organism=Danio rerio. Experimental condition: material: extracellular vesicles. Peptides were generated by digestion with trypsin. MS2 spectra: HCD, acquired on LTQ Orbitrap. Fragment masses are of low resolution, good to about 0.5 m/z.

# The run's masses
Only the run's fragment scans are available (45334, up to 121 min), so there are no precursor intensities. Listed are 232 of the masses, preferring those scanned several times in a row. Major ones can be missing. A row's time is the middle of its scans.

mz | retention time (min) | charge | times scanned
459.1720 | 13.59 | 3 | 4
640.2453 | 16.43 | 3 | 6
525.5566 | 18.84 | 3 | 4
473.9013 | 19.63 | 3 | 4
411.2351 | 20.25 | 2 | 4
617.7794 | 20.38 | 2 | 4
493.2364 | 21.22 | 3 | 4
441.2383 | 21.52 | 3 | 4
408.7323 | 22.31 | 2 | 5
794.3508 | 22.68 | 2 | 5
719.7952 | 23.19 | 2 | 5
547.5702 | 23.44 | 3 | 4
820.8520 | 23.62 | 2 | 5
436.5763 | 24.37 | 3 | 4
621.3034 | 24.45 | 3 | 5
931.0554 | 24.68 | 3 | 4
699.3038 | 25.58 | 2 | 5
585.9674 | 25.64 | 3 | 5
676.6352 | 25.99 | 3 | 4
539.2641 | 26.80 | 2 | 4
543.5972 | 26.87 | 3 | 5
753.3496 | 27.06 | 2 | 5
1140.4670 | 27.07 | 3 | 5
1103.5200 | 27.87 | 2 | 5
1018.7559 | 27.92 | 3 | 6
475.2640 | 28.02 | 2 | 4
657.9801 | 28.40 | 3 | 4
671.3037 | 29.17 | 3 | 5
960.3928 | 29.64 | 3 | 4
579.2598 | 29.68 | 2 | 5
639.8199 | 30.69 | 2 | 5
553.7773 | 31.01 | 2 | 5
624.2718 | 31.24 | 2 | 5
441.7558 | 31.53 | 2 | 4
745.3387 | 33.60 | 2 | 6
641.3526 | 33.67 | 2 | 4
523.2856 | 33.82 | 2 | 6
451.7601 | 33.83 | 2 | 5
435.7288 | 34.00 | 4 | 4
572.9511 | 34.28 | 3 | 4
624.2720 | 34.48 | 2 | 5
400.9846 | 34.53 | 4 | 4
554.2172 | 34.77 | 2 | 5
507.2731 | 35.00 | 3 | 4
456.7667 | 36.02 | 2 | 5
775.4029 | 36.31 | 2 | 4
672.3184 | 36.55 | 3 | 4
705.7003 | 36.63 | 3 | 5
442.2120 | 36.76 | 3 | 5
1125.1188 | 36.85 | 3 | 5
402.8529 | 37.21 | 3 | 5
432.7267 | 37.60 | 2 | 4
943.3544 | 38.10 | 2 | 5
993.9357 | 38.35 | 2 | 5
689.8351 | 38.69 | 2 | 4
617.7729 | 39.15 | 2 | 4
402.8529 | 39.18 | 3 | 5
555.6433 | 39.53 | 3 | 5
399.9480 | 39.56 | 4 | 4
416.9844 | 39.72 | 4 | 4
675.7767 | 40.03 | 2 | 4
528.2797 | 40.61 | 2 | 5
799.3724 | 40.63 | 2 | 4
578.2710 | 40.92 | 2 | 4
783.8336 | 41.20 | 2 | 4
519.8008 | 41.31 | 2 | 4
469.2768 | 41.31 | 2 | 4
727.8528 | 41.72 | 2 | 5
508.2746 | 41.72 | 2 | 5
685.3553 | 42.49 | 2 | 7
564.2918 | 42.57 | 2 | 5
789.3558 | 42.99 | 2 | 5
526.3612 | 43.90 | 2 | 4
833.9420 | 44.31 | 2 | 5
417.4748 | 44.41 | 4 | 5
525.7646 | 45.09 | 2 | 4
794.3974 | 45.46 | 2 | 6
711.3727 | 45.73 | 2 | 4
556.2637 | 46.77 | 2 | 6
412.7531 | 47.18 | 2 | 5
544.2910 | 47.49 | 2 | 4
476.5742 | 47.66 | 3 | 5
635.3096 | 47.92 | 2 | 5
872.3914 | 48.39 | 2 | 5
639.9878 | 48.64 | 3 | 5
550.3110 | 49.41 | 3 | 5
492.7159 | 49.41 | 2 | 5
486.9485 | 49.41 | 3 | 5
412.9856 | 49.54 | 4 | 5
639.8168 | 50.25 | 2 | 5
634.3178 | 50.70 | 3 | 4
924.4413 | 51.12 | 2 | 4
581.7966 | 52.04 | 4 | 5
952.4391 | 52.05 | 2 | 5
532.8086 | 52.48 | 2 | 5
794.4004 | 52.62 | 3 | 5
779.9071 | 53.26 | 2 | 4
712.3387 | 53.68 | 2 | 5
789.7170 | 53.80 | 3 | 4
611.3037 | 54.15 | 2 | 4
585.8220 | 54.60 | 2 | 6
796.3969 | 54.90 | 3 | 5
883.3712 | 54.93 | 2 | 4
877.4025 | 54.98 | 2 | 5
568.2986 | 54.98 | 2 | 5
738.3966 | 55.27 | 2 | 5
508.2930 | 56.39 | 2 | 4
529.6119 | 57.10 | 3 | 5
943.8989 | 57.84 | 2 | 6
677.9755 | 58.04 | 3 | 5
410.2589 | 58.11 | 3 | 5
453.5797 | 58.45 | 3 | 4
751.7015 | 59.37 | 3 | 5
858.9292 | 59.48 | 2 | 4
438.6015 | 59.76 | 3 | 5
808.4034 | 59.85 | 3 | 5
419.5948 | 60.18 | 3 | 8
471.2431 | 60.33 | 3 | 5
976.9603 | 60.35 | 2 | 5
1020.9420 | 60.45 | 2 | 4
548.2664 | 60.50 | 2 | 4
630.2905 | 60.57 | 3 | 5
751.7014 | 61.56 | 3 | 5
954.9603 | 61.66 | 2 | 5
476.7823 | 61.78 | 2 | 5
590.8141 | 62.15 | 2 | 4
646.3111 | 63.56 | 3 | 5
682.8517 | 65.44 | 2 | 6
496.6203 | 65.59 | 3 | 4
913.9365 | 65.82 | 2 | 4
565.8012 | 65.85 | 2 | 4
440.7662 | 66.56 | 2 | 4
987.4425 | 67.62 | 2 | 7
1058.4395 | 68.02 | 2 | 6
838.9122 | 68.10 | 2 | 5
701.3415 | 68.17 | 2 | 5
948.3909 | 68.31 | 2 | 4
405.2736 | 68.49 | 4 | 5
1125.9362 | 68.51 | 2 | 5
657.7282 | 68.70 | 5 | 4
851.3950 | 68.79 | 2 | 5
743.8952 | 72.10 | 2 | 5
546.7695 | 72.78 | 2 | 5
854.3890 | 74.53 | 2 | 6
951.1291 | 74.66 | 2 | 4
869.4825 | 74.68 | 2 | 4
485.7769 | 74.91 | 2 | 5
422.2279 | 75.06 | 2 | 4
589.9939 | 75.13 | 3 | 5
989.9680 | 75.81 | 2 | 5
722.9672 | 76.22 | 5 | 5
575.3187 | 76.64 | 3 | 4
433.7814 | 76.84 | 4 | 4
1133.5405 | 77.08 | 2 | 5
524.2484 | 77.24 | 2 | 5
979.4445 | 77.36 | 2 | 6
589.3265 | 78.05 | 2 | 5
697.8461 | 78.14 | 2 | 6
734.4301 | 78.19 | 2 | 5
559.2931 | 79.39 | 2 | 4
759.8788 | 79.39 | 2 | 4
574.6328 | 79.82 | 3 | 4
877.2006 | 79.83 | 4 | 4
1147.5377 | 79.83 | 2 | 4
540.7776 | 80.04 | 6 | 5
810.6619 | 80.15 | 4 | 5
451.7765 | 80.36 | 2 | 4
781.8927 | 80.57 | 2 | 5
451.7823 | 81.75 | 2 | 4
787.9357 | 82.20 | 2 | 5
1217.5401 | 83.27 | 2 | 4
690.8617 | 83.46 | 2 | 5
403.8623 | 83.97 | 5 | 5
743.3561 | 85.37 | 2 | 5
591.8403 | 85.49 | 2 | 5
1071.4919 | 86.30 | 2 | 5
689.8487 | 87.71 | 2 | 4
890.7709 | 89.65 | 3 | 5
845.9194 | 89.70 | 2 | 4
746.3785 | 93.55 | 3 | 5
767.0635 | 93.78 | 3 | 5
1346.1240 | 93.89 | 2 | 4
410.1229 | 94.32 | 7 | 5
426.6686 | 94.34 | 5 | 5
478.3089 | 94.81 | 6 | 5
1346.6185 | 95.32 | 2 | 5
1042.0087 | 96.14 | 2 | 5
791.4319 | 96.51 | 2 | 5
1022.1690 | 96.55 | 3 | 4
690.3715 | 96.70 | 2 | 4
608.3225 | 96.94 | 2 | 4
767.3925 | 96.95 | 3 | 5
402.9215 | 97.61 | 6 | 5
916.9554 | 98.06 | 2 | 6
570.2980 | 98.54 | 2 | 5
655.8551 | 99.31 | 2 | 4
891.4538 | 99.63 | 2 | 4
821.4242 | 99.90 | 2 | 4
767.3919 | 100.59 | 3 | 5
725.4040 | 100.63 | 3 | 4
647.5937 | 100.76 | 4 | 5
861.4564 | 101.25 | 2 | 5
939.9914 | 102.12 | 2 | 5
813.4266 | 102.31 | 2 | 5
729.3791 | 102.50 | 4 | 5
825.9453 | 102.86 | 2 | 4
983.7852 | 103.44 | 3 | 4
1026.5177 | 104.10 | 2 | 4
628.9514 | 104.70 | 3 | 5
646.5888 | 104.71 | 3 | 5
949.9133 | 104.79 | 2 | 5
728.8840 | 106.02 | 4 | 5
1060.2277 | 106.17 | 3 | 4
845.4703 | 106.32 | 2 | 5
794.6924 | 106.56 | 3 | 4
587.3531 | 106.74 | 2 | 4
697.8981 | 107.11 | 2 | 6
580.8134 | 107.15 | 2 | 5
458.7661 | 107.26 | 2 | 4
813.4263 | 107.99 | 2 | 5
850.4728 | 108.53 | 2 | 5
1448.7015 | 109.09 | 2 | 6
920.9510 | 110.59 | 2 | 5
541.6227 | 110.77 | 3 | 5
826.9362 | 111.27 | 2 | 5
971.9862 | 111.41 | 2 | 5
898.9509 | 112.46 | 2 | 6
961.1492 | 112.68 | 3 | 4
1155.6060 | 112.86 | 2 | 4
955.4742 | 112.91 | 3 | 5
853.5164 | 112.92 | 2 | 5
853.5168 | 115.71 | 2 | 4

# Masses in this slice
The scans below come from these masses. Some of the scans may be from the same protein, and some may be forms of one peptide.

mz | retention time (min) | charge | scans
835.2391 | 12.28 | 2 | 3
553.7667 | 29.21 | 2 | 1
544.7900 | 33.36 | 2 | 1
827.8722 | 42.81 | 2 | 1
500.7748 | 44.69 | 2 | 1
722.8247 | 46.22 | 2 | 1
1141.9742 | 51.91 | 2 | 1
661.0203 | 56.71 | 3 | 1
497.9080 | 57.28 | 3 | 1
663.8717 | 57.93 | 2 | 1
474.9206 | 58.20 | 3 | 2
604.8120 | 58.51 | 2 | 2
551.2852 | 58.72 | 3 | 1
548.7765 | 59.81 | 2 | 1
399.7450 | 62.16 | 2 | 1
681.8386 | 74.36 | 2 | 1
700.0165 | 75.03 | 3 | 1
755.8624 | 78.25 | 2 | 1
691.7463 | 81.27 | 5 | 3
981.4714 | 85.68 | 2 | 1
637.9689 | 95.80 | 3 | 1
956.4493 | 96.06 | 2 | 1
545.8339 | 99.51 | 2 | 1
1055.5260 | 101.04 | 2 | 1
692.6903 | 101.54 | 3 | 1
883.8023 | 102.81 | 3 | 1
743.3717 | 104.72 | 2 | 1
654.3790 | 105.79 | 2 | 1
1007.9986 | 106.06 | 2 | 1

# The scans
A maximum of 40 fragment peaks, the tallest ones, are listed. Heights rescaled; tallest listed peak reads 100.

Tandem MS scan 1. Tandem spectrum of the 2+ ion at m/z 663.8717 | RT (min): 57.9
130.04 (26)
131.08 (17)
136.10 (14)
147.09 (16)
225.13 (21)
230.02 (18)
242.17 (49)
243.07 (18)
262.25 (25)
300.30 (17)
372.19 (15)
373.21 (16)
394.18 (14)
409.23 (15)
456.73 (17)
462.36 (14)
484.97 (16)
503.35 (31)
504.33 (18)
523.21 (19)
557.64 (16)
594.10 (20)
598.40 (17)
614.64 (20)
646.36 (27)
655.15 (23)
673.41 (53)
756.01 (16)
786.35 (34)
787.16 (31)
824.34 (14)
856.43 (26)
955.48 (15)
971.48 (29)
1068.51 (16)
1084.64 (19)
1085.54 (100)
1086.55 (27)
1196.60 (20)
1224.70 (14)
Identified fragments: 147.09 y1 | 262.25 y2 | 503.35 y4 | 673.41 y6 | 786.35 y7 | 971.48 y9 | 1085.54 y10 | 242.17 b2 | 824.34 b8 | 130.04 y1-NH3 | 372.19 y3-H2O | 373.21 y3-NH3 | 1068.51 y10-NH3 | 1196.60 y11-NH3 | 225.13 b2-NH3 | 523.21 b5-H2O | 598.40 y5-H2O or y11-H2O++ | 655.15 p-H2O++ | 1086.55 y10 M+1
Leading candidate: IQNGQIGILQDK 0.99
Protein: Alpha-mannosidase (man2a1, A0A0R4IVS5)

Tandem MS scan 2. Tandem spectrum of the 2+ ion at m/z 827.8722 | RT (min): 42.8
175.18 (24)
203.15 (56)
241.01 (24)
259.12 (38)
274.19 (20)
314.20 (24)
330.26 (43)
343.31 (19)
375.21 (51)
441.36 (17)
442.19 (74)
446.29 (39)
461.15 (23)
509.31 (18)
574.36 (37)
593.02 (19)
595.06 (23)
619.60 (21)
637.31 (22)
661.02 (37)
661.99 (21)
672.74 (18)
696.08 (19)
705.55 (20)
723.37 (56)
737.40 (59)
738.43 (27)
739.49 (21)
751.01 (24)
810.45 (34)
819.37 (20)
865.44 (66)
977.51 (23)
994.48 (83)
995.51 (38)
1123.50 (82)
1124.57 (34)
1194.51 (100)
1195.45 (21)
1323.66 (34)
Identified fragments: 175.18 y1 | 274.19 y2 | 375.21 y3 | 446.29 y4 | 574.36 y5 | 737.40 y6 | 865.44 y7 | 994.48 y8 | 1123.50 y9 | 1194.51 y10 | 1323.66 y11 | 203.15 b2 | 461.15 b4 | 977.51 y8-NH3 | 314.20 b3-H2O | 738.43 y6 M+1 | 995.51 y8 M+1 | 1124.57 y9 M+1 | 1195.45 y10 M+1
Leading candidate: MAEEAEEQYQATVR 0.99
Protein: Protein sel-1 homolog 1 (sel1l, Q5RIK6)

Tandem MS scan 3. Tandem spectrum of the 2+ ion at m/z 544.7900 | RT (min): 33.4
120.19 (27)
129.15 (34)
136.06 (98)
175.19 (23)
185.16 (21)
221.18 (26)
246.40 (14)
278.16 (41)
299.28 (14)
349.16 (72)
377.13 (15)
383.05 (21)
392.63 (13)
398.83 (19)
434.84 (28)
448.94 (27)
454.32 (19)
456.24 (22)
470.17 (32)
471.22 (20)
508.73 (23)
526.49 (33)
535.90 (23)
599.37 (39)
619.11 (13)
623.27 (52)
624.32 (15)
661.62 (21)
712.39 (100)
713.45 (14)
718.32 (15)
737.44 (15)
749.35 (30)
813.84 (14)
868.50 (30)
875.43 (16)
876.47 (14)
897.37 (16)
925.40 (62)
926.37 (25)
Identified fragments: 246.40 y2 | 383.05 y3 | 470.17 y4 | 599.37 y5 | 712.39 y6 | 868.50 y8 | 434.84 y8++ | 925.40 y9 | 221.18 b2 | 278.16 b3 | 377.13 b4 | 619.11 b6 | 129.15 y1-H2O | 349.16 a4 | 535.90 p-H2O++ | 713.45 y6 M+1 | 926.37 y9 M+1
Leading candidate: YGGVIESHVK 0.99
Protein: Transferrin receptor protein 1 (tfr1b, A0AB32TIL0)

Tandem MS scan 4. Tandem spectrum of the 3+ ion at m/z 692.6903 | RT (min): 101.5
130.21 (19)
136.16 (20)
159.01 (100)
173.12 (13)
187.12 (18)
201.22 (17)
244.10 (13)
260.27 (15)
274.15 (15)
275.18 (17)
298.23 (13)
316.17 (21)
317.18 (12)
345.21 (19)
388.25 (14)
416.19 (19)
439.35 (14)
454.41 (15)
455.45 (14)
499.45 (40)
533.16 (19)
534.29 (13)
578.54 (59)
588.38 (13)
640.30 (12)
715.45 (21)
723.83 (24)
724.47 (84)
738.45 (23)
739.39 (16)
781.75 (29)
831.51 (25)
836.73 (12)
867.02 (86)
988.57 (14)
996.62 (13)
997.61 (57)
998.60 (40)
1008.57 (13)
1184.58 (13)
Identified fragments: 260.27 y2 | 187.12 y3++ | 836.73 y7 | 454.41 y8++ | 1008.57 y9 | 723.83 y13++ | 781.75 y14++ | 640.30 y17+++ | 345.21 b3 | 416.19 b4 | 388.25 a4 | 136.16 imm. Y
Leading candidate: TGWAVDPFGHTATQAYLLK 0.99
Protein: Alpha-mannosidase (man2a1, A0A0R4IVS5)

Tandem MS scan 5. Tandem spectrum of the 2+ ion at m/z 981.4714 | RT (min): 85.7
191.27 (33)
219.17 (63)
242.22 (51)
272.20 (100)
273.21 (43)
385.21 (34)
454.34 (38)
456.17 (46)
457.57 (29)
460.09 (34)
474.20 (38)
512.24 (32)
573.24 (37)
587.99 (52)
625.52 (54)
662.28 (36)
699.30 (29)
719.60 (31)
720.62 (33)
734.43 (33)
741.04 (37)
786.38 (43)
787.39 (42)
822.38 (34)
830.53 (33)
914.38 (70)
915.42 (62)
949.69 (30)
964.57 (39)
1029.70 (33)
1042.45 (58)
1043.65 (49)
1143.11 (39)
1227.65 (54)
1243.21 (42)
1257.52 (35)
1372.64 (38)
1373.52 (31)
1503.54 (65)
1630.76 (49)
Identified fragments: 272.20 y2 | 385.21 y3 | 456.17 y4 | 699.30 y6 | 786.38 y7 | 914.38 y8 | 457.57 y8++ | 1042.45 y9 | 1630.76 y14 | 219.17 b2 | 460.09 b4 | 573.24 b5-H2O | 191.27 a2
Leading candidate: AFLQMDDVQQSQDALPR 0.99
Protein: Alpha-mannosidase (man2a1, A0A0R4IVS5)

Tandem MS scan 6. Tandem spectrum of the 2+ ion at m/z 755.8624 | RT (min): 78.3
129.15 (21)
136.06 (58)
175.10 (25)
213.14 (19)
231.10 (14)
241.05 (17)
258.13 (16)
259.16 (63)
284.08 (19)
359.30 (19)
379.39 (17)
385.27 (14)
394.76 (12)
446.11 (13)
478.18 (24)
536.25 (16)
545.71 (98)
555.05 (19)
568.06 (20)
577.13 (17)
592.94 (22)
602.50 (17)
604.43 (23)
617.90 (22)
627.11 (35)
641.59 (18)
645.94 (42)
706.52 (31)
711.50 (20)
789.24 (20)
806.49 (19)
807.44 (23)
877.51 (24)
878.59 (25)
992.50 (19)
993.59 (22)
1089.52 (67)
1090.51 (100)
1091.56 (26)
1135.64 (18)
Identified fragments: 175.10 y1 | 379.39 y3 | 478.18 y4 | 806.49 y7 | 877.51 y8 | 992.50 y9 | 1089.52 y10 | 545.71 y10++ | 627.11 y11++ | 259.16 b2 | 394.76 y7-H2O++ | 617.90 y11-H2O++ | 241.05 b2-H2O | 231.10 a2 | 136.06 imm. Y
Leading candidate: EEYPDATQVVFGR 0.99
Protein: Endoplasmic reticulum protein 44 (erp44, Q6P3G9)

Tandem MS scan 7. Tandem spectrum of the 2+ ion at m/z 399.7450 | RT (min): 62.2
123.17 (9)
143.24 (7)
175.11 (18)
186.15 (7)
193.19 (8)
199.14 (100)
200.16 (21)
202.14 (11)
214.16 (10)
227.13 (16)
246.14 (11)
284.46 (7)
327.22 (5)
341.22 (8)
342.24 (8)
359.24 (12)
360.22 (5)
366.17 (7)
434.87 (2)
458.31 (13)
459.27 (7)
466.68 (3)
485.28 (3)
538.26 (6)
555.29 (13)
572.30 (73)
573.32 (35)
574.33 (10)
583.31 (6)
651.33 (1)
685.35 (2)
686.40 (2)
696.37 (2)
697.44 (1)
Identified fragments: 175.11 y1 | 359.24 y3 | 458.31 y4 | 572.30 y5 | 685.35 y6 | 227.13 b2 | 341.22 b3 | 555.29 y5-NH3 | 199.14 a2 | 573.32 y5 M+1
Leading candidate: LINVSPR 0.95
Protein: Macrophage-stimulating protein receptor isoform X1 (mst1ra, A0AC58JVN8)

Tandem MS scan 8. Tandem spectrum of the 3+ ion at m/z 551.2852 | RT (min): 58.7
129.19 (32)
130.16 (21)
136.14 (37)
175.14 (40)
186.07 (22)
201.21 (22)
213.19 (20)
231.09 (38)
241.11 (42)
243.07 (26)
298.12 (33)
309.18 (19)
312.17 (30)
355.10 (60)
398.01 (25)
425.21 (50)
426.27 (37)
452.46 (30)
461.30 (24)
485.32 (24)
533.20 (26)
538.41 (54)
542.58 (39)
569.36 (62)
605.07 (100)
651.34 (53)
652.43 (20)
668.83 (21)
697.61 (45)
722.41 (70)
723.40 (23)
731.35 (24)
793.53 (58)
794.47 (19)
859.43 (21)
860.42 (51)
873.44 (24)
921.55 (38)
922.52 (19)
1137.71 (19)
Identified fragments: 175.14 y1 | 312.17 y2 | 425.21 y3 | 213.19 y3++ | 538.41 y4 | 651.34 y5 | 722.41 y6 | 793.53 y7 | 921.55 y8 | 461.30 y8++ | 1137.71 y10 | 569.36 y10++ | 605.07 y11++ | 668.83 y13++ | 697.61 y14++ | 731.35 b8 | 859.43 b9 | 241.11 b2-H2O | 298.12 b3-H2O | 355.10 b4-H2O | 231.09 a2 | 652.43 y5 M+1 | 723.40 y6 M+1 | 794.47 y7 M+1 | 922.52 y8 M+1
Leading candidate: EEGGAASEQAALILHR 0.99
Protein: Alpha-mannosidase (man2a1, A0A0R4IVS5)

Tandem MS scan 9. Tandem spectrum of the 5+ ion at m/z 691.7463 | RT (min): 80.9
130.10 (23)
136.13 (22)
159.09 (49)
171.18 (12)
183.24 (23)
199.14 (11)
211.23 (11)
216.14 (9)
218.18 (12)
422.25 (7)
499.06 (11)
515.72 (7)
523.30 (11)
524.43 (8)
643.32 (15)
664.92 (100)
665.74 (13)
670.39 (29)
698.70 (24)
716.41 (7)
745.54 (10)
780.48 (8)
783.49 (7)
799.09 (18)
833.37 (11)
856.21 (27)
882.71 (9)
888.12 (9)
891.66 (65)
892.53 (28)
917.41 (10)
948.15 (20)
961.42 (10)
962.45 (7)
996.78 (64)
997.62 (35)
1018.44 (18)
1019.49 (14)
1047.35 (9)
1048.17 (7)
Identified fragments: none made
Leading candidate: not identified

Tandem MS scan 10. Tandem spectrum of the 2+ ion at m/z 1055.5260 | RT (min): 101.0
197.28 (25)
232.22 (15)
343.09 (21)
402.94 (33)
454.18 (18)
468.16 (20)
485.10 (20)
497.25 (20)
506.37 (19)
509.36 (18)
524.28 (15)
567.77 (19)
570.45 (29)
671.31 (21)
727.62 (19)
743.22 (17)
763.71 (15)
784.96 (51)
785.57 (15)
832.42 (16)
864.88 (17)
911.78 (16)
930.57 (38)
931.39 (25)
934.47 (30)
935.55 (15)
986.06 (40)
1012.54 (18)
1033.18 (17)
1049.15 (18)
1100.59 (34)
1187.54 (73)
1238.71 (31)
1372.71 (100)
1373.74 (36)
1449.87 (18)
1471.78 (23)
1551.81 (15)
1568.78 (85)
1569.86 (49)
Identified fragments: 232.22 y2 | 671.31 y5 | 930.57 y8 | 1100.59 y10 | 1187.54 y11 | 1372.71 y13 | 1471.78 y14 | 1568.78 y15 | 784.96 y15++ | 727.62 y14-H2O++ | 1551.81 y15-NH3 | 524.28 b6-H2O | 931.39 y8 M+1 | 1373.74 y13 M+1 | 1569.86 y15 M+1
Leading candidate: AADLGNPVGQSGLGMAYLYGR 0.90
Protein: Protein sel-1 homolog 1 (sel1l, Q5RIK6)

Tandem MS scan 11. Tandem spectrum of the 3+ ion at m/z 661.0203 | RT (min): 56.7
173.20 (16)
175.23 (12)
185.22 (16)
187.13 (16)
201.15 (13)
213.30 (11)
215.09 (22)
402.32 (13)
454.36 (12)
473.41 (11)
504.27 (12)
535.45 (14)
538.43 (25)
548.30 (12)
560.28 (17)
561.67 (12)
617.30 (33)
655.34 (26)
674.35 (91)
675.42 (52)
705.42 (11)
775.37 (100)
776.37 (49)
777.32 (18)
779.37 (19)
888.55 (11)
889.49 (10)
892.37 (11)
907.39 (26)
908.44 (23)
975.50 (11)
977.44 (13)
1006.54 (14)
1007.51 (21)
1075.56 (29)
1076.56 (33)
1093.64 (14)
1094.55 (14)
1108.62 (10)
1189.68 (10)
Identified fragments: 175.23 y1 | 402.32 y3 | 473.41 y4 | 560.28 y5 | 617.30 y6 | 674.35 y7 | 775.37 y8 | 888.55 y9 | 975.50 y10 | 1189.68 y12 | 213.30 b2 | 705.42 b7 | 907.39 b9 | 454.36 b9++ | 1006.54 b10 | 504.27 b10++ | 1093.64 b11 | 1075.56 b11-H2O | 185.22 a2 | 655.34 p-H2O+++ | 675.42 y7 M+1 | 776.37 y8 M+1
Leading candidate: LVANHVASDVSLTGGSAVQR 0.99
Protein: Protein sel-1 homolog 1 (sel1l, Q5RIK6)

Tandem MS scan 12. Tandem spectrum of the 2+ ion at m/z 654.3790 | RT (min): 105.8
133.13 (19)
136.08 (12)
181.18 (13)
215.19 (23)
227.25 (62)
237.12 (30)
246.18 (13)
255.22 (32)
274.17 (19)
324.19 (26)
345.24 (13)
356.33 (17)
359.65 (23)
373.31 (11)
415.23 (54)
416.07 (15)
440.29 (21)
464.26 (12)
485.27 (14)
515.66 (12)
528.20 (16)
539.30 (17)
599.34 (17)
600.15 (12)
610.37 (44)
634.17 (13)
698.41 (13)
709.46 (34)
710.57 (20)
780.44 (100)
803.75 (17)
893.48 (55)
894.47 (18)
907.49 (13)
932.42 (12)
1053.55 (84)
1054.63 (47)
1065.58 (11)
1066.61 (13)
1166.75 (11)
Identified fragments: 246.18 y2 | 440.29 y4 | 539.30 y5 | 610.37 y6 | 709.46 y7 | 780.44 y8 | 893.48 y9 | 1053.55 y10 | 1166.75 y11 | 255.22 b2 | 415.23 b3 | 528.20 b4 | 599.34 b5 | 698.41 b6 | 237.12 b2-H2O | 907.49 b9-H2O | 227.25 a2 | 416.07 b3 M+1 | 710.57 y7 M+1 | 894.47 y9 M+1 | 1054.63 y10 M+1
Leading candidate: (ac)-VLC(cam)LAVAVGHVK 0.85; alternatively none of these 0.15
Protein: Large ribosomal subunit protein uL1 (rpl10a, Q6PC69)

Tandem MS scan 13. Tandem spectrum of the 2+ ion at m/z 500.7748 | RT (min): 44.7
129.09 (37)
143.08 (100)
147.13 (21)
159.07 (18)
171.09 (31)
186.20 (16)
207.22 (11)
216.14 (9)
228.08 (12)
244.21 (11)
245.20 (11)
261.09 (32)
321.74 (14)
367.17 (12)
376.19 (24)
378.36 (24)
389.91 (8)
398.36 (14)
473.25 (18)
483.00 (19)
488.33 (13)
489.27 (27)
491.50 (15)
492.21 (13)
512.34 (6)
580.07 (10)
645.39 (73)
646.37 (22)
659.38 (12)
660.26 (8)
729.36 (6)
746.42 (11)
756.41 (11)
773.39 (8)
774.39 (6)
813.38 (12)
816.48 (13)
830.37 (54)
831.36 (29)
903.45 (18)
Identified fragments: 147.13 y1 | 261.09 y2 | 376.19 y3 | 489.27 y4 | 645.39 y6 | 773.39 y7 | 830.37 y8 | 171.09 b2 | 228.08 b3 | 512.34 b6 | 129.09 y1-H2O | 244.21 y2-NH3 | 756.41 y7-NH3 | 378.36 y7-H2O++ | 813.38 y8-NH3 | 143.08 a2 | 646.37 y6 M+1 | 831.36 y8 M+1
Leading candidate: GLGQGVLDNK 0.99
Protein: Alpha-mannosidase (man2a1, A0A0R4IVS5)

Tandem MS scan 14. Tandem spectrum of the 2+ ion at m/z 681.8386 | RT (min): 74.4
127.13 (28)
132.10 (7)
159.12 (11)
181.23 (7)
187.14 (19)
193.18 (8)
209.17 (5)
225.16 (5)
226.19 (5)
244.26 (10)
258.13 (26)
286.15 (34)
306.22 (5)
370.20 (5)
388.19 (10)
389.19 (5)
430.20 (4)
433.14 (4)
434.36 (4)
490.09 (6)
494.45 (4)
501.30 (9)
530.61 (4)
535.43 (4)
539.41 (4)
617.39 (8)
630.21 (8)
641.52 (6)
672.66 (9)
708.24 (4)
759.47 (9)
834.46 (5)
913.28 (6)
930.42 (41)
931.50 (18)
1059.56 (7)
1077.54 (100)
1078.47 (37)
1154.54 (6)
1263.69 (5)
Identified fragments: 244.26 y2 | 388.19 y4 | 501.30 y5 | 630.21 y6 | 759.47 y7 | 930.42 y9 | 1077.54 y10 | 539.41 y10++ | 1263.69 y11 | 286.15 b2 | 433.14 b3 | 370.20 y4-H2O | 1059.56 y10-H2O | 258.13 a2 | 834.46 a7 | 672.66 p-H2O++ | 159.12 imm. W | 931.50 y9 M+1 | 1078.47 y10 M+1
Leading candidate: VWFGNEEIGSPK 0.99
Protein: Transferrin receptor protein 1 (tfr1b, A0AB32TIL0)

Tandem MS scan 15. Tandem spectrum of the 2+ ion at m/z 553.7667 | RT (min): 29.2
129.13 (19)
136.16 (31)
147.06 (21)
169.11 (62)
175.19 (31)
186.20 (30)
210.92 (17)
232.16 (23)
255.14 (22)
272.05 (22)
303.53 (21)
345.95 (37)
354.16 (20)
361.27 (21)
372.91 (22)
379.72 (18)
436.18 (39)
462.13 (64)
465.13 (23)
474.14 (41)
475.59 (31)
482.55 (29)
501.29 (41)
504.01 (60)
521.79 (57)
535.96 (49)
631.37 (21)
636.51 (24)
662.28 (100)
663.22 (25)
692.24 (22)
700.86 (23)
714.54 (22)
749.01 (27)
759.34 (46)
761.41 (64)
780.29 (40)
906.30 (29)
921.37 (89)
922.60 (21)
Identified fragments: 175.19 y1 | 361.27 y3 | 462.13 y4 | 662.28 y6 | 761.41 y7 | 921.37 y8 | 186.20 b2 | 345.95 b3 | 272.05 y2-H2O | 663.22 y6 M+1
Leading candidate: GQC(cam)VSITADR 0.98
Protein: 5,6-dihydroxyindole-2-carboxylic acid oxidase (tyrp1b, Q6DGE4)

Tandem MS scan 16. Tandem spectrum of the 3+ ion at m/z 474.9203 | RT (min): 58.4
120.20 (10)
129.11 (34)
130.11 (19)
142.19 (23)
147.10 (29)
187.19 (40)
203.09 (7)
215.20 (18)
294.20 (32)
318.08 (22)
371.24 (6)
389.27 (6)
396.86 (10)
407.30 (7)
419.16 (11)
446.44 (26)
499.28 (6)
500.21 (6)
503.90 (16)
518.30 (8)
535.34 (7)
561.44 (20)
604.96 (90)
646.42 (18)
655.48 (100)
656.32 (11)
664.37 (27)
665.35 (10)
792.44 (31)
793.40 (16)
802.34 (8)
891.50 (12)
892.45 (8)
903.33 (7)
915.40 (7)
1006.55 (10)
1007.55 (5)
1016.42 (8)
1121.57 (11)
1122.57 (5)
Identified fragments: 147.10 y1 | 294.20 y2 | 407.30 y3 | 535.34 y4 | 664.37 y5 | 792.44 y6 | 396.86 y6++ | 891.50 y7 | 446.44 y7++ | 1006.55 y8 | 503.90 y8++ | 1121.57 y9 | 561.44 y9++ | 604.96 y10++ | 655.48 y11++ | 215.20 b2 | 1016.42 b9 | 129.11 y1-H2O | 518.30 y4-NH3 | 371.24 b7-H2O++ | 187.19 a2 | 646.42 y11-H2O++ or y5-H2O | 120.20 imm. F | 665.35 y5 M+1 | 793.40 y6 M+1 | 892.45 y7 M+1 | 1007.55 y8 M+1 | 1122.57 y9 M+1
Leading candidate: LTSDDVKEQIFK 0.99
Protein: Small ribosomal subunit protein uS15 (rps13, Q6IMW6)

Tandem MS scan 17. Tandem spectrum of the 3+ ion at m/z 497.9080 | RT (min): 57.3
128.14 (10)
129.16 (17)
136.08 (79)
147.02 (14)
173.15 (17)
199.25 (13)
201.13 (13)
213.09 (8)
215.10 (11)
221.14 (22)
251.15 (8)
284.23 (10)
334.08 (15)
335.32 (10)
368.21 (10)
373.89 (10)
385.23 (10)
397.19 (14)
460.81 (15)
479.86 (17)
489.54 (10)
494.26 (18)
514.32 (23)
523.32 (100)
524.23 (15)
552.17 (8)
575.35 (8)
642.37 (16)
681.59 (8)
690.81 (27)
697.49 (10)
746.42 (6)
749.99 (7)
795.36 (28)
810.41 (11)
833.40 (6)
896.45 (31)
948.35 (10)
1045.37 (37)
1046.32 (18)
Identified fragments: 147.02 y1 | 397.19 y3 | 199.25 y3++ | 494.26 y4 | 833.40 y7 | 948.35 y8 | 1045.37 y9 | 523.32 y9++ | 221.14 b2 | 334.08 b3 | 514.32 y9-H2O++ | 373.89 b7++ or y6++ | 136.08 imm. Y | 1046.32 y9 M+1
Leading candidate: YGLIPDSDHPYSK 0.99
Protein: Pituitary tumor-transforming gene 1 protein-interacting protein (pttg1ip2, A0A8M9PNF1)

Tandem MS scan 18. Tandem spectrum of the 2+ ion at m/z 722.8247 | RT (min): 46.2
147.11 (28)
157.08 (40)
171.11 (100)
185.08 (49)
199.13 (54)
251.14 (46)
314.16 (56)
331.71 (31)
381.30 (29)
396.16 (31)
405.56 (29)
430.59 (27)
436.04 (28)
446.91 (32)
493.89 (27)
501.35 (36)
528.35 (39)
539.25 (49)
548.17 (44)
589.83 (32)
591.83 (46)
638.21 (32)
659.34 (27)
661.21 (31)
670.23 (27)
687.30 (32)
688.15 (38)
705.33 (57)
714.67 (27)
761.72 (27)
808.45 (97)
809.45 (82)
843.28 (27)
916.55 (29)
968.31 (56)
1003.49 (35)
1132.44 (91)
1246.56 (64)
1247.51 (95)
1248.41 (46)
Identified fragments: 147.11 y1 | 381.30 y3 | 539.25 y5 | 808.45 y8 | 968.31 y9 | 1246.56 y11 | 199.13 b2 | 314.16 b3 | 171.11 a2 | 714.67 p-NH3++
Leading candidate: VVDYC(cam)GPDASAYK 0.99
Protein: LHFPL tetraspan subfamily member 2b isoform X1 (lhfpl2b, A0AC58JIZ3)

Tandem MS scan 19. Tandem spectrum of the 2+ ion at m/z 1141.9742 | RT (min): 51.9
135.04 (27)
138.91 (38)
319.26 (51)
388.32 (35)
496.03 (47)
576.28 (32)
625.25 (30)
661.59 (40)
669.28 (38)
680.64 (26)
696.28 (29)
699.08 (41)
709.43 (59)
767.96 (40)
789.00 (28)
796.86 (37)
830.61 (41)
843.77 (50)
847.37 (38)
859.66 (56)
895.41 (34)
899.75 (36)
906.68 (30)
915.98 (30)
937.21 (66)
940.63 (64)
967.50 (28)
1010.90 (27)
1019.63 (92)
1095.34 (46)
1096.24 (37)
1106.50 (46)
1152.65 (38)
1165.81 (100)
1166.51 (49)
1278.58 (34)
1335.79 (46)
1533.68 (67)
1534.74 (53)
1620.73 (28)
Identified fragments: 319.26 y3 | 576.28 y6 | 1165.81 y11 | 1278.58 y12 | 1335.79 y13 | 1533.68 y15 | 1620.73 y16 | 859.66 y17++ | 1019.63 y19++ | 847.37 b8 | 388.32 b4-H2O | 1010.90 y19-H2O++ or y19-NH3++ | 1534.74 y15 M+1
Leading candidate: SGTC(cam)C(cam)PSPTGLANDEC(cam)GSISGR 0.90
Protein: 5,6-dihydroxyindole-2-carboxylic acid oxidase (tyrp1b, Q6DGE4)

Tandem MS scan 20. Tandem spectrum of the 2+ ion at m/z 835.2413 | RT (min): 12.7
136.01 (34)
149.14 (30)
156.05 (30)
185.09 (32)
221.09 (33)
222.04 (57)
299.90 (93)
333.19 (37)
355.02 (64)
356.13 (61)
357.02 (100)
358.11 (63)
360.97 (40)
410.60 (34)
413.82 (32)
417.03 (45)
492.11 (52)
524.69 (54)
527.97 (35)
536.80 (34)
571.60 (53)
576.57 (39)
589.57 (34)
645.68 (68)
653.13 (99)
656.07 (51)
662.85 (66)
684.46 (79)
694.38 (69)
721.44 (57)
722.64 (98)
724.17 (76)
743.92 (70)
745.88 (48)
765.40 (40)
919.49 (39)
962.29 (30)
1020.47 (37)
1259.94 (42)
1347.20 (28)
Identified fragments: none made
Leading candidate: none found

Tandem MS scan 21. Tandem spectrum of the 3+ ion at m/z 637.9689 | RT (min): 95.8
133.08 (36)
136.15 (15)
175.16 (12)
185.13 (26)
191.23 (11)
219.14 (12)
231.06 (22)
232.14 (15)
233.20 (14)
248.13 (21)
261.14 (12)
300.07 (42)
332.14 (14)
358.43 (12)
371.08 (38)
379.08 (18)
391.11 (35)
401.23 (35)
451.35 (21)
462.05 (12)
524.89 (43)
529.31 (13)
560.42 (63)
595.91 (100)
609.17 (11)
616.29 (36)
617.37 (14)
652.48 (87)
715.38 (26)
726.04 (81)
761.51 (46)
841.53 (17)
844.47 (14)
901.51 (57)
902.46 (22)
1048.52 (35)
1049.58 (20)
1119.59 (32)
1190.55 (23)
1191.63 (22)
Identified fragments: 175.16 y1 | 401.23 y3 | 529.31 y4 | 616.29 y5 | 715.38 y6 | 358.43 y6++ | 844.47 y7 | 901.51 y8 | 451.35 y8++ | 1048.52 y9 | 524.89 y9++ | 1119.59 y10 | 560.42 y10++ | 1190.55 y11 | 595.91 y11++ | 652.48 y12++ | 726.04 y13++ | 761.51 y14++ | 841.53 y15++ | 231.06 b2 | 391.11 b3 | 462.05 b4 | 609.17 b5 | 617.37 y5 M+1 | 902.46 y8 M+1 | 1049.58 y9 M+1
Leading candidate: DDC(cam)AFLAAFGEVSKPER 0.99
Protein: Endoplasmic reticulum protein 44 (erp44, Q6P3G9)

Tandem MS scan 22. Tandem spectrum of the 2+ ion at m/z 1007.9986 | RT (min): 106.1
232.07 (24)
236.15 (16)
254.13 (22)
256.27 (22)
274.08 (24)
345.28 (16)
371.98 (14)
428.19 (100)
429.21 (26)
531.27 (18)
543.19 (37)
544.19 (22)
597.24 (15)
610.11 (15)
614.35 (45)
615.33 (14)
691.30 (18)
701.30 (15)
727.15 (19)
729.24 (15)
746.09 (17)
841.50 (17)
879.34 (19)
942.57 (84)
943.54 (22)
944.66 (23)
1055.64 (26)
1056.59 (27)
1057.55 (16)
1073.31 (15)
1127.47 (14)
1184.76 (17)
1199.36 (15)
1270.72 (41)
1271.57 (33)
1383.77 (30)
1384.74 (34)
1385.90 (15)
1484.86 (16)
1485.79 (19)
Identified fragments: 232.07 y2 | 428.19 y4 | 543.19 y5 | 841.50 y8 | 942.57 y9 | 1055.64 y10 | 1270.72 y12 | 1383.77 y13 | 1484.86 y14 | 274.08 b2 | 345.28 b3 | 531.27 b5 | 614.35 b6-H2O | 1056.59 b10-NH3 | 429.21 y4 M+1 | 615.33 b6-H2O M+1 | 943.54 y9 M+1 | 1057.55 b10-NH3 M+1 | 1271.57 y12 M+1
Leading candidate: (ac)-AC(cam)ADATLSQITANIDPVGR 0.85; alternatively none of these 0.15
Protein: Guanine nucleotide-binding protein G(I)/G(S)/G(T) subunit beta-1 (gnb1, Q6PH57)

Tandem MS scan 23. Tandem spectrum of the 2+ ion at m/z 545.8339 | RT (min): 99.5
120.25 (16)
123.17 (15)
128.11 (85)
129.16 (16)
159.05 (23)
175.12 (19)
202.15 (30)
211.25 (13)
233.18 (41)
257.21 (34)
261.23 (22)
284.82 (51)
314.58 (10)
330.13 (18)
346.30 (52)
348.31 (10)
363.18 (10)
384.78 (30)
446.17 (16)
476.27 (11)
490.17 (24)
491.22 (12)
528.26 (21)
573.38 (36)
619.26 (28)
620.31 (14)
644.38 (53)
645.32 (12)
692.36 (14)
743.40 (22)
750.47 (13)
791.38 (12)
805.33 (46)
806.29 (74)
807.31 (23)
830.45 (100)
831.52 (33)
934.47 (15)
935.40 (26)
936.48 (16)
Identified fragments: 175.12 y1 | 446.17 y4 | 644.38 y6 | 743.40 y7 | 830.45 y8 | 261.23 b2 | 330.13 b3-H2O | 233.18 a2 | 528.26 b5-H2O or y5-NH3 | 831.52 y8 M+1
Leading candidate: FLSVVVSALR 0.99
Protein: Hemoglobin beta embryonic-3 (hbbe3, Q5BLF6) (or a close relative)

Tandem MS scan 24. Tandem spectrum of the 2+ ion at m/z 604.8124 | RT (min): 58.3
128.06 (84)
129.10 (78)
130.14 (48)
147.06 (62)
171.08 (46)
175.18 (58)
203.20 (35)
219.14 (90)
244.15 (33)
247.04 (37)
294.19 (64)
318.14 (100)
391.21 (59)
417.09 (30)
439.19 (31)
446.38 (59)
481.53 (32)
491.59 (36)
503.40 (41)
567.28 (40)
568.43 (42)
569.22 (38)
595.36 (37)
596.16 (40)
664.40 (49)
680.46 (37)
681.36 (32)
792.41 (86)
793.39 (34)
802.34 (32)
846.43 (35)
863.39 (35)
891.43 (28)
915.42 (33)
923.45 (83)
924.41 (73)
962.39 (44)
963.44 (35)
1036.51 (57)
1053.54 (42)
Against scan 16, the neutral mass is about 214.13 Da lighter. Shared peaks include scan 16's y1, y2, y5, y6, y7 and y7++. Shifted by that mass: scan 16's b9 to 802.34 (b7 here).
Identified fragments: 147.06 y1 | 294.19 y2 | 664.40 y5 | 792.41 y6 | 891.43 y7 | 446.38 y7++ | 203.20 b2 | 318.14 b3 | 417.09 b4 | 802.34 b7 | 915.42 b8 | 175.18 a2 | 596.16 p-H2O++ | 793.39 y6 M+1
Leading candidate: SDDVKEQIFK 0.99
Protein: Small ribosomal subunit protein uS15 (rps13, Q6IMW6)

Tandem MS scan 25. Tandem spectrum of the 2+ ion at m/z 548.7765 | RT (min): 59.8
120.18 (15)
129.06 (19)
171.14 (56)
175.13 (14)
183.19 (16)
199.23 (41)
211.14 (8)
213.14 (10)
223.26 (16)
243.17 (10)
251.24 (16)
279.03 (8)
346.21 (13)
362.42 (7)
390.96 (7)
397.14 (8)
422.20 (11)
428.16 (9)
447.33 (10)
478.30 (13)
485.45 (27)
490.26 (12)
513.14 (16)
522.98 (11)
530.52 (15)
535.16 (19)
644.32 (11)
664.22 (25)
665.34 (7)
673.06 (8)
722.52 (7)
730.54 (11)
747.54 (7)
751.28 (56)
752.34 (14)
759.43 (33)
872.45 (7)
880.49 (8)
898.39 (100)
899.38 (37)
Identified fragments: 175.13 y1 | 422.20 y3 | 535.16 y4 | 664.22 y5 | 751.28 y6 | 898.39 y7 | 199.23 b2 | 346.21 b3 | 880.49 y7-H2O | 490.26 y8-H2O++ | 171.14 a2 | 120.18 imm. F | 665.34 y5 M+1 | 752.34 y6 M+1 | 899.38 y7 M+1
Leading candidate: VVFSELSC(cam)R 0.99
Protein: ATP-binding cassette sub-family F member 1 (abcf1, Q6NV15)

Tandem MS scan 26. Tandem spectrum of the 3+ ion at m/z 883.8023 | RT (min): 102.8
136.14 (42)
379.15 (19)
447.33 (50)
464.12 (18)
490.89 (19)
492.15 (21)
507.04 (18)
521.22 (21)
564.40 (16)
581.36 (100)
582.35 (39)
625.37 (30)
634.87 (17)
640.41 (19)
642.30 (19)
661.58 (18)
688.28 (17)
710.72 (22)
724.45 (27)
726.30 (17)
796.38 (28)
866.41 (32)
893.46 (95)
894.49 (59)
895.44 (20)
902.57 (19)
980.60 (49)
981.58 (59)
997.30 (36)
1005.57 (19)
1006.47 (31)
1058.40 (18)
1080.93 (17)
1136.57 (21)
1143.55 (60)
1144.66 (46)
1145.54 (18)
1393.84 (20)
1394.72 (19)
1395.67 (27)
Identified fragments: 581.36 y5 | 796.38 y7 | 893.46 y8 | 447.33 y8++ | 980.60 y9 | 490.89 y9++ | 1143.55 y10 | 1006.47 y18++ | 1136.57 y20++ | 379.15 b4 | 492.15 b5 | 564.40 y5-NH3 | 688.28 b13-H2O++ | 464.12 a5 | 724.45 a7 | 136.14 imm. Y | 582.35 y5 M+1 | 894.49 y8 M+1 | 1144.66 y10 M+1
Leading candidate: SGAYLFLPDKEATIYSPSQPPVIR 0.90
Protein: Alpha-mannosidase (man2a1, A0A0R4IVS5)

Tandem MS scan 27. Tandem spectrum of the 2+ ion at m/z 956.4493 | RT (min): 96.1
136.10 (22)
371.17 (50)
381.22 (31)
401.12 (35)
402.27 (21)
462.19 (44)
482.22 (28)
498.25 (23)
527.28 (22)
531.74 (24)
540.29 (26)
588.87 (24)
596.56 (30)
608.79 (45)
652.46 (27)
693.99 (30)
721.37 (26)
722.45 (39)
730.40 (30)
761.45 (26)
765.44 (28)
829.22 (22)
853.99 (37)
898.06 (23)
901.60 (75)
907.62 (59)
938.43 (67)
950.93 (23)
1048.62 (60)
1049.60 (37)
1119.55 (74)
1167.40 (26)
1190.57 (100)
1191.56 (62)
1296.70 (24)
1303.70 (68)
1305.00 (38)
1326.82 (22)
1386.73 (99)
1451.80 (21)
Same neutral mass as scan 21, in a different charge state and at about the same time. Shared peaks include scan 21's b4, y3, y8, y9, y10, y11, y12++ and y14++.
Identified fragments: 401.12 y3 | 901.60 y8 | 1048.62 y9 | 1119.55 y10 | 1190.57 y11 | 1303.70 y12 | 652.46 y12++ | 761.45 y14++ | 462.19 b4 | 722.45 b6 | 1296.70 b12 | 765.44 a7 | 1049.60 y9 M+1 | 1191.56 y11 M+1
Leading candidate: DDC(cam)AFLAAFGEVSKPER 0.99
Protein: Endoplasmic reticulum protein 44 (erp44, Q6P3G9)

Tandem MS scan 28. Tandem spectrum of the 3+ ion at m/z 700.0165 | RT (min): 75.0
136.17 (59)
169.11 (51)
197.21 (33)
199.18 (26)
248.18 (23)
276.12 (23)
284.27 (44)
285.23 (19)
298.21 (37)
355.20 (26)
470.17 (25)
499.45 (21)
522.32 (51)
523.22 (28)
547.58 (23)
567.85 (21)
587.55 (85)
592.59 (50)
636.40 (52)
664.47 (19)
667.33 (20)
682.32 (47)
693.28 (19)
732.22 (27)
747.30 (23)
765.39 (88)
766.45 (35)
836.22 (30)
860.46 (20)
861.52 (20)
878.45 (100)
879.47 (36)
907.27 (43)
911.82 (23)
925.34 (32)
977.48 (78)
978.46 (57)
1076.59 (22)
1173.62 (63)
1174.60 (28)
Identified fragments: 522.32 y4 | 636.40 y5 | 765.39 y6 | 878.45 y7 | 977.48 y8 | 1076.59 y9 | 1173.62 y10 | 587.55 y10++ | 911.82 y16++ | 276.12 b2 | 284.27 b4++ | 682.32 b5 | 925.34 b8 | 667.33 b12++ | 732.22 b13++ | 747.30 y6-H2O | 860.46 y7-H2O | 248.18 a2 | 136.17 imm. Y | 879.47 y7 M+1 | 978.46 y8 M+1 | 1174.60 y10 M+1
Leading candidate: QFYQDDGAPVVIENPHLR 0.99
Protein: Alpha-mannosidase (man2a1, A0A0R4IVS5)

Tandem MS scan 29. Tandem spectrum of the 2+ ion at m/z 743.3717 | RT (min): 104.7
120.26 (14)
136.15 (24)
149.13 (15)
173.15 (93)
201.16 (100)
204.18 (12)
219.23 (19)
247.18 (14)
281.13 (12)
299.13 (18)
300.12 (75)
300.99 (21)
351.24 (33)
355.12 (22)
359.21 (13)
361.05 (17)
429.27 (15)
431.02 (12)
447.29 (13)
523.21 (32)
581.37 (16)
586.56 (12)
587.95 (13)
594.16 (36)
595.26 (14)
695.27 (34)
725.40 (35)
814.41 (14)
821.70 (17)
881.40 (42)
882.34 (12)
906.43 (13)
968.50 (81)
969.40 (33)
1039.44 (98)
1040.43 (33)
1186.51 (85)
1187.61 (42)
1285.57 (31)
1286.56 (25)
Identified fragments: 204.18 y2 | 351.24 y3 | 523.21 y5 | 594.16 y6 | 695.27 y7 | 881.40 y8 | 968.50 y9 | 1039.44 y10 | 1186.51 y11 | 1285.57 y12 | 201.16 b2 | 300.12 b3 | 447.29 b4 | 429.27 b4-H2O | 173.15 a2 | 595.26 y6 M+1 | 882.34 y8 M+1 | 969.40 y9 M+1 | 1040.43 y10 M+1 | 1187.61 y11 M+1 | 1286.56 y12 M+1
Leading candidate: SIVFASWTAGDFGK 0.99
Protein: Transferrin receptor protein 1 (tfr1b, A0AB32TIL0)

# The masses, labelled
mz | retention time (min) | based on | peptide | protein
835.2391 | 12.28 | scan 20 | not assigned | -
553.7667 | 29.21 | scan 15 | GQC(cam)VSITADR | tyrp1b
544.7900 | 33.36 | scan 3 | YGGVIESHVK | tfr1b
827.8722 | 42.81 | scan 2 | MAEEAEEQYQATVR | sel1l
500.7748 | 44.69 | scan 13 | GLGQGVLDNK | man2a1
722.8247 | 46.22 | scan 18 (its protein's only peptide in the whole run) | VVDYC(cam)GPDASAYK | lhfpl2b (rests on one peptide)
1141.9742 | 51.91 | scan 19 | SGTC(cam)C(cam)PSPTGLANDEC(cam)GSISGR | tyrp1b
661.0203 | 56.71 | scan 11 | LVANHVASDVSLTGGSAVQR | sel1l
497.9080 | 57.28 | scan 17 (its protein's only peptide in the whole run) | YGLIPDSDHPYSK | pttg1ip2 (rests on one peptide)
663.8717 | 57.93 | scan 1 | IQNGQIGILQDK | man2a1
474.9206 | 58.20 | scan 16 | LTSDDVKEQIFK | rps13
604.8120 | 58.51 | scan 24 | SDDVKEQIFK | rps13
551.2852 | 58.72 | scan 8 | EEGGAASEQAALILHR | man2a1
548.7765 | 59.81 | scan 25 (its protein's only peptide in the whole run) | VVFSELSC(cam)R | abcf1 (rests on one peptide)
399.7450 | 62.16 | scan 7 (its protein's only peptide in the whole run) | LINVSPR | mst1ra (rests on one peptide)
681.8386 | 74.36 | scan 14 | VWFGNEEIGSPK | tfr1b
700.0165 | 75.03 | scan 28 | QFYQDDGAPVVIENPHLR | man2a1
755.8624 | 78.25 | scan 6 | EEYPDATQVVFGR | erp44
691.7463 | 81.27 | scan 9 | not assigned | -
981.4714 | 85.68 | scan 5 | AFLQMDDVQQSQDALPR | man2a1
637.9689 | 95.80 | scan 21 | DDC(cam)AFLAAFGEVSKPER | erp44
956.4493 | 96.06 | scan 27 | DDC(cam)AFLAAFGEVSKPER | erp44
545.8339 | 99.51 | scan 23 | FLSVVVSALR | hbbe3 (or a close relative)
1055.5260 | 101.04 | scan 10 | AADLGNPVGQSGLGMAYLYGR | sel1l
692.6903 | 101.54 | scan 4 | TGWAVDPFGHTATQAYLLK | man2a1
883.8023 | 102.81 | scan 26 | SGAYLFLPDKEATIYSPSQPPVIR | man2a1
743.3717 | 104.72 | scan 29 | SIVFASWTAGDFGK | tfr1b
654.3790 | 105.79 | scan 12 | (ac)-VLC(cam)LAVAVGHVK | rpl10a
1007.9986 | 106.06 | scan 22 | (ac)-AC(cam)ADATLSQITANIDPVGR | gnb1

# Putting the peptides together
- Scans 1, 4, 5, 8, 13, 26 and 28: 7 peptides of Alpha-mannosidase (man2a1, A0A0R4IVS5). These scans cover residues 40-51, 282-300, 623-639, 754-771, 811-834, 971-980 and 1063-1078 of its 1150 residues.
- Scans 2, 10 and 11: 3 peptides of Protein sel-1 homolog 1 (sel1l, Q5RIK6). These scans cover residues 162-175, 303-322 and 424-444 of its 776 residues.
- Scans 3, 14 and 29: 3 peptides of Transferrin receptor protein 1 (tfr1b, A0AB32TIL0). These scans cover residues 210-221, 452-465 and 619-628 of its 771 residues.
- Scans 6, 21 and 27: 2 peptides of Endoplasmic reticulum protein 44 (erp44, Q6P3G9). These scans cover residues 77-89 and 187-203 of its 408 residues.
- Scans 15 and 19: 2 peptides of 5,6-dihydroxyindole-2-carboxylic acid oxidase (tyrp1b, Q6DGE4). These scans cover residues 31-62 of its 526 residues.
- Scans 16 and 24: 2 peptides of Small ribosomal subunit protein uS15 (rps13, Q6IMW6). These scans cover residues 28-39 of its 151 residues.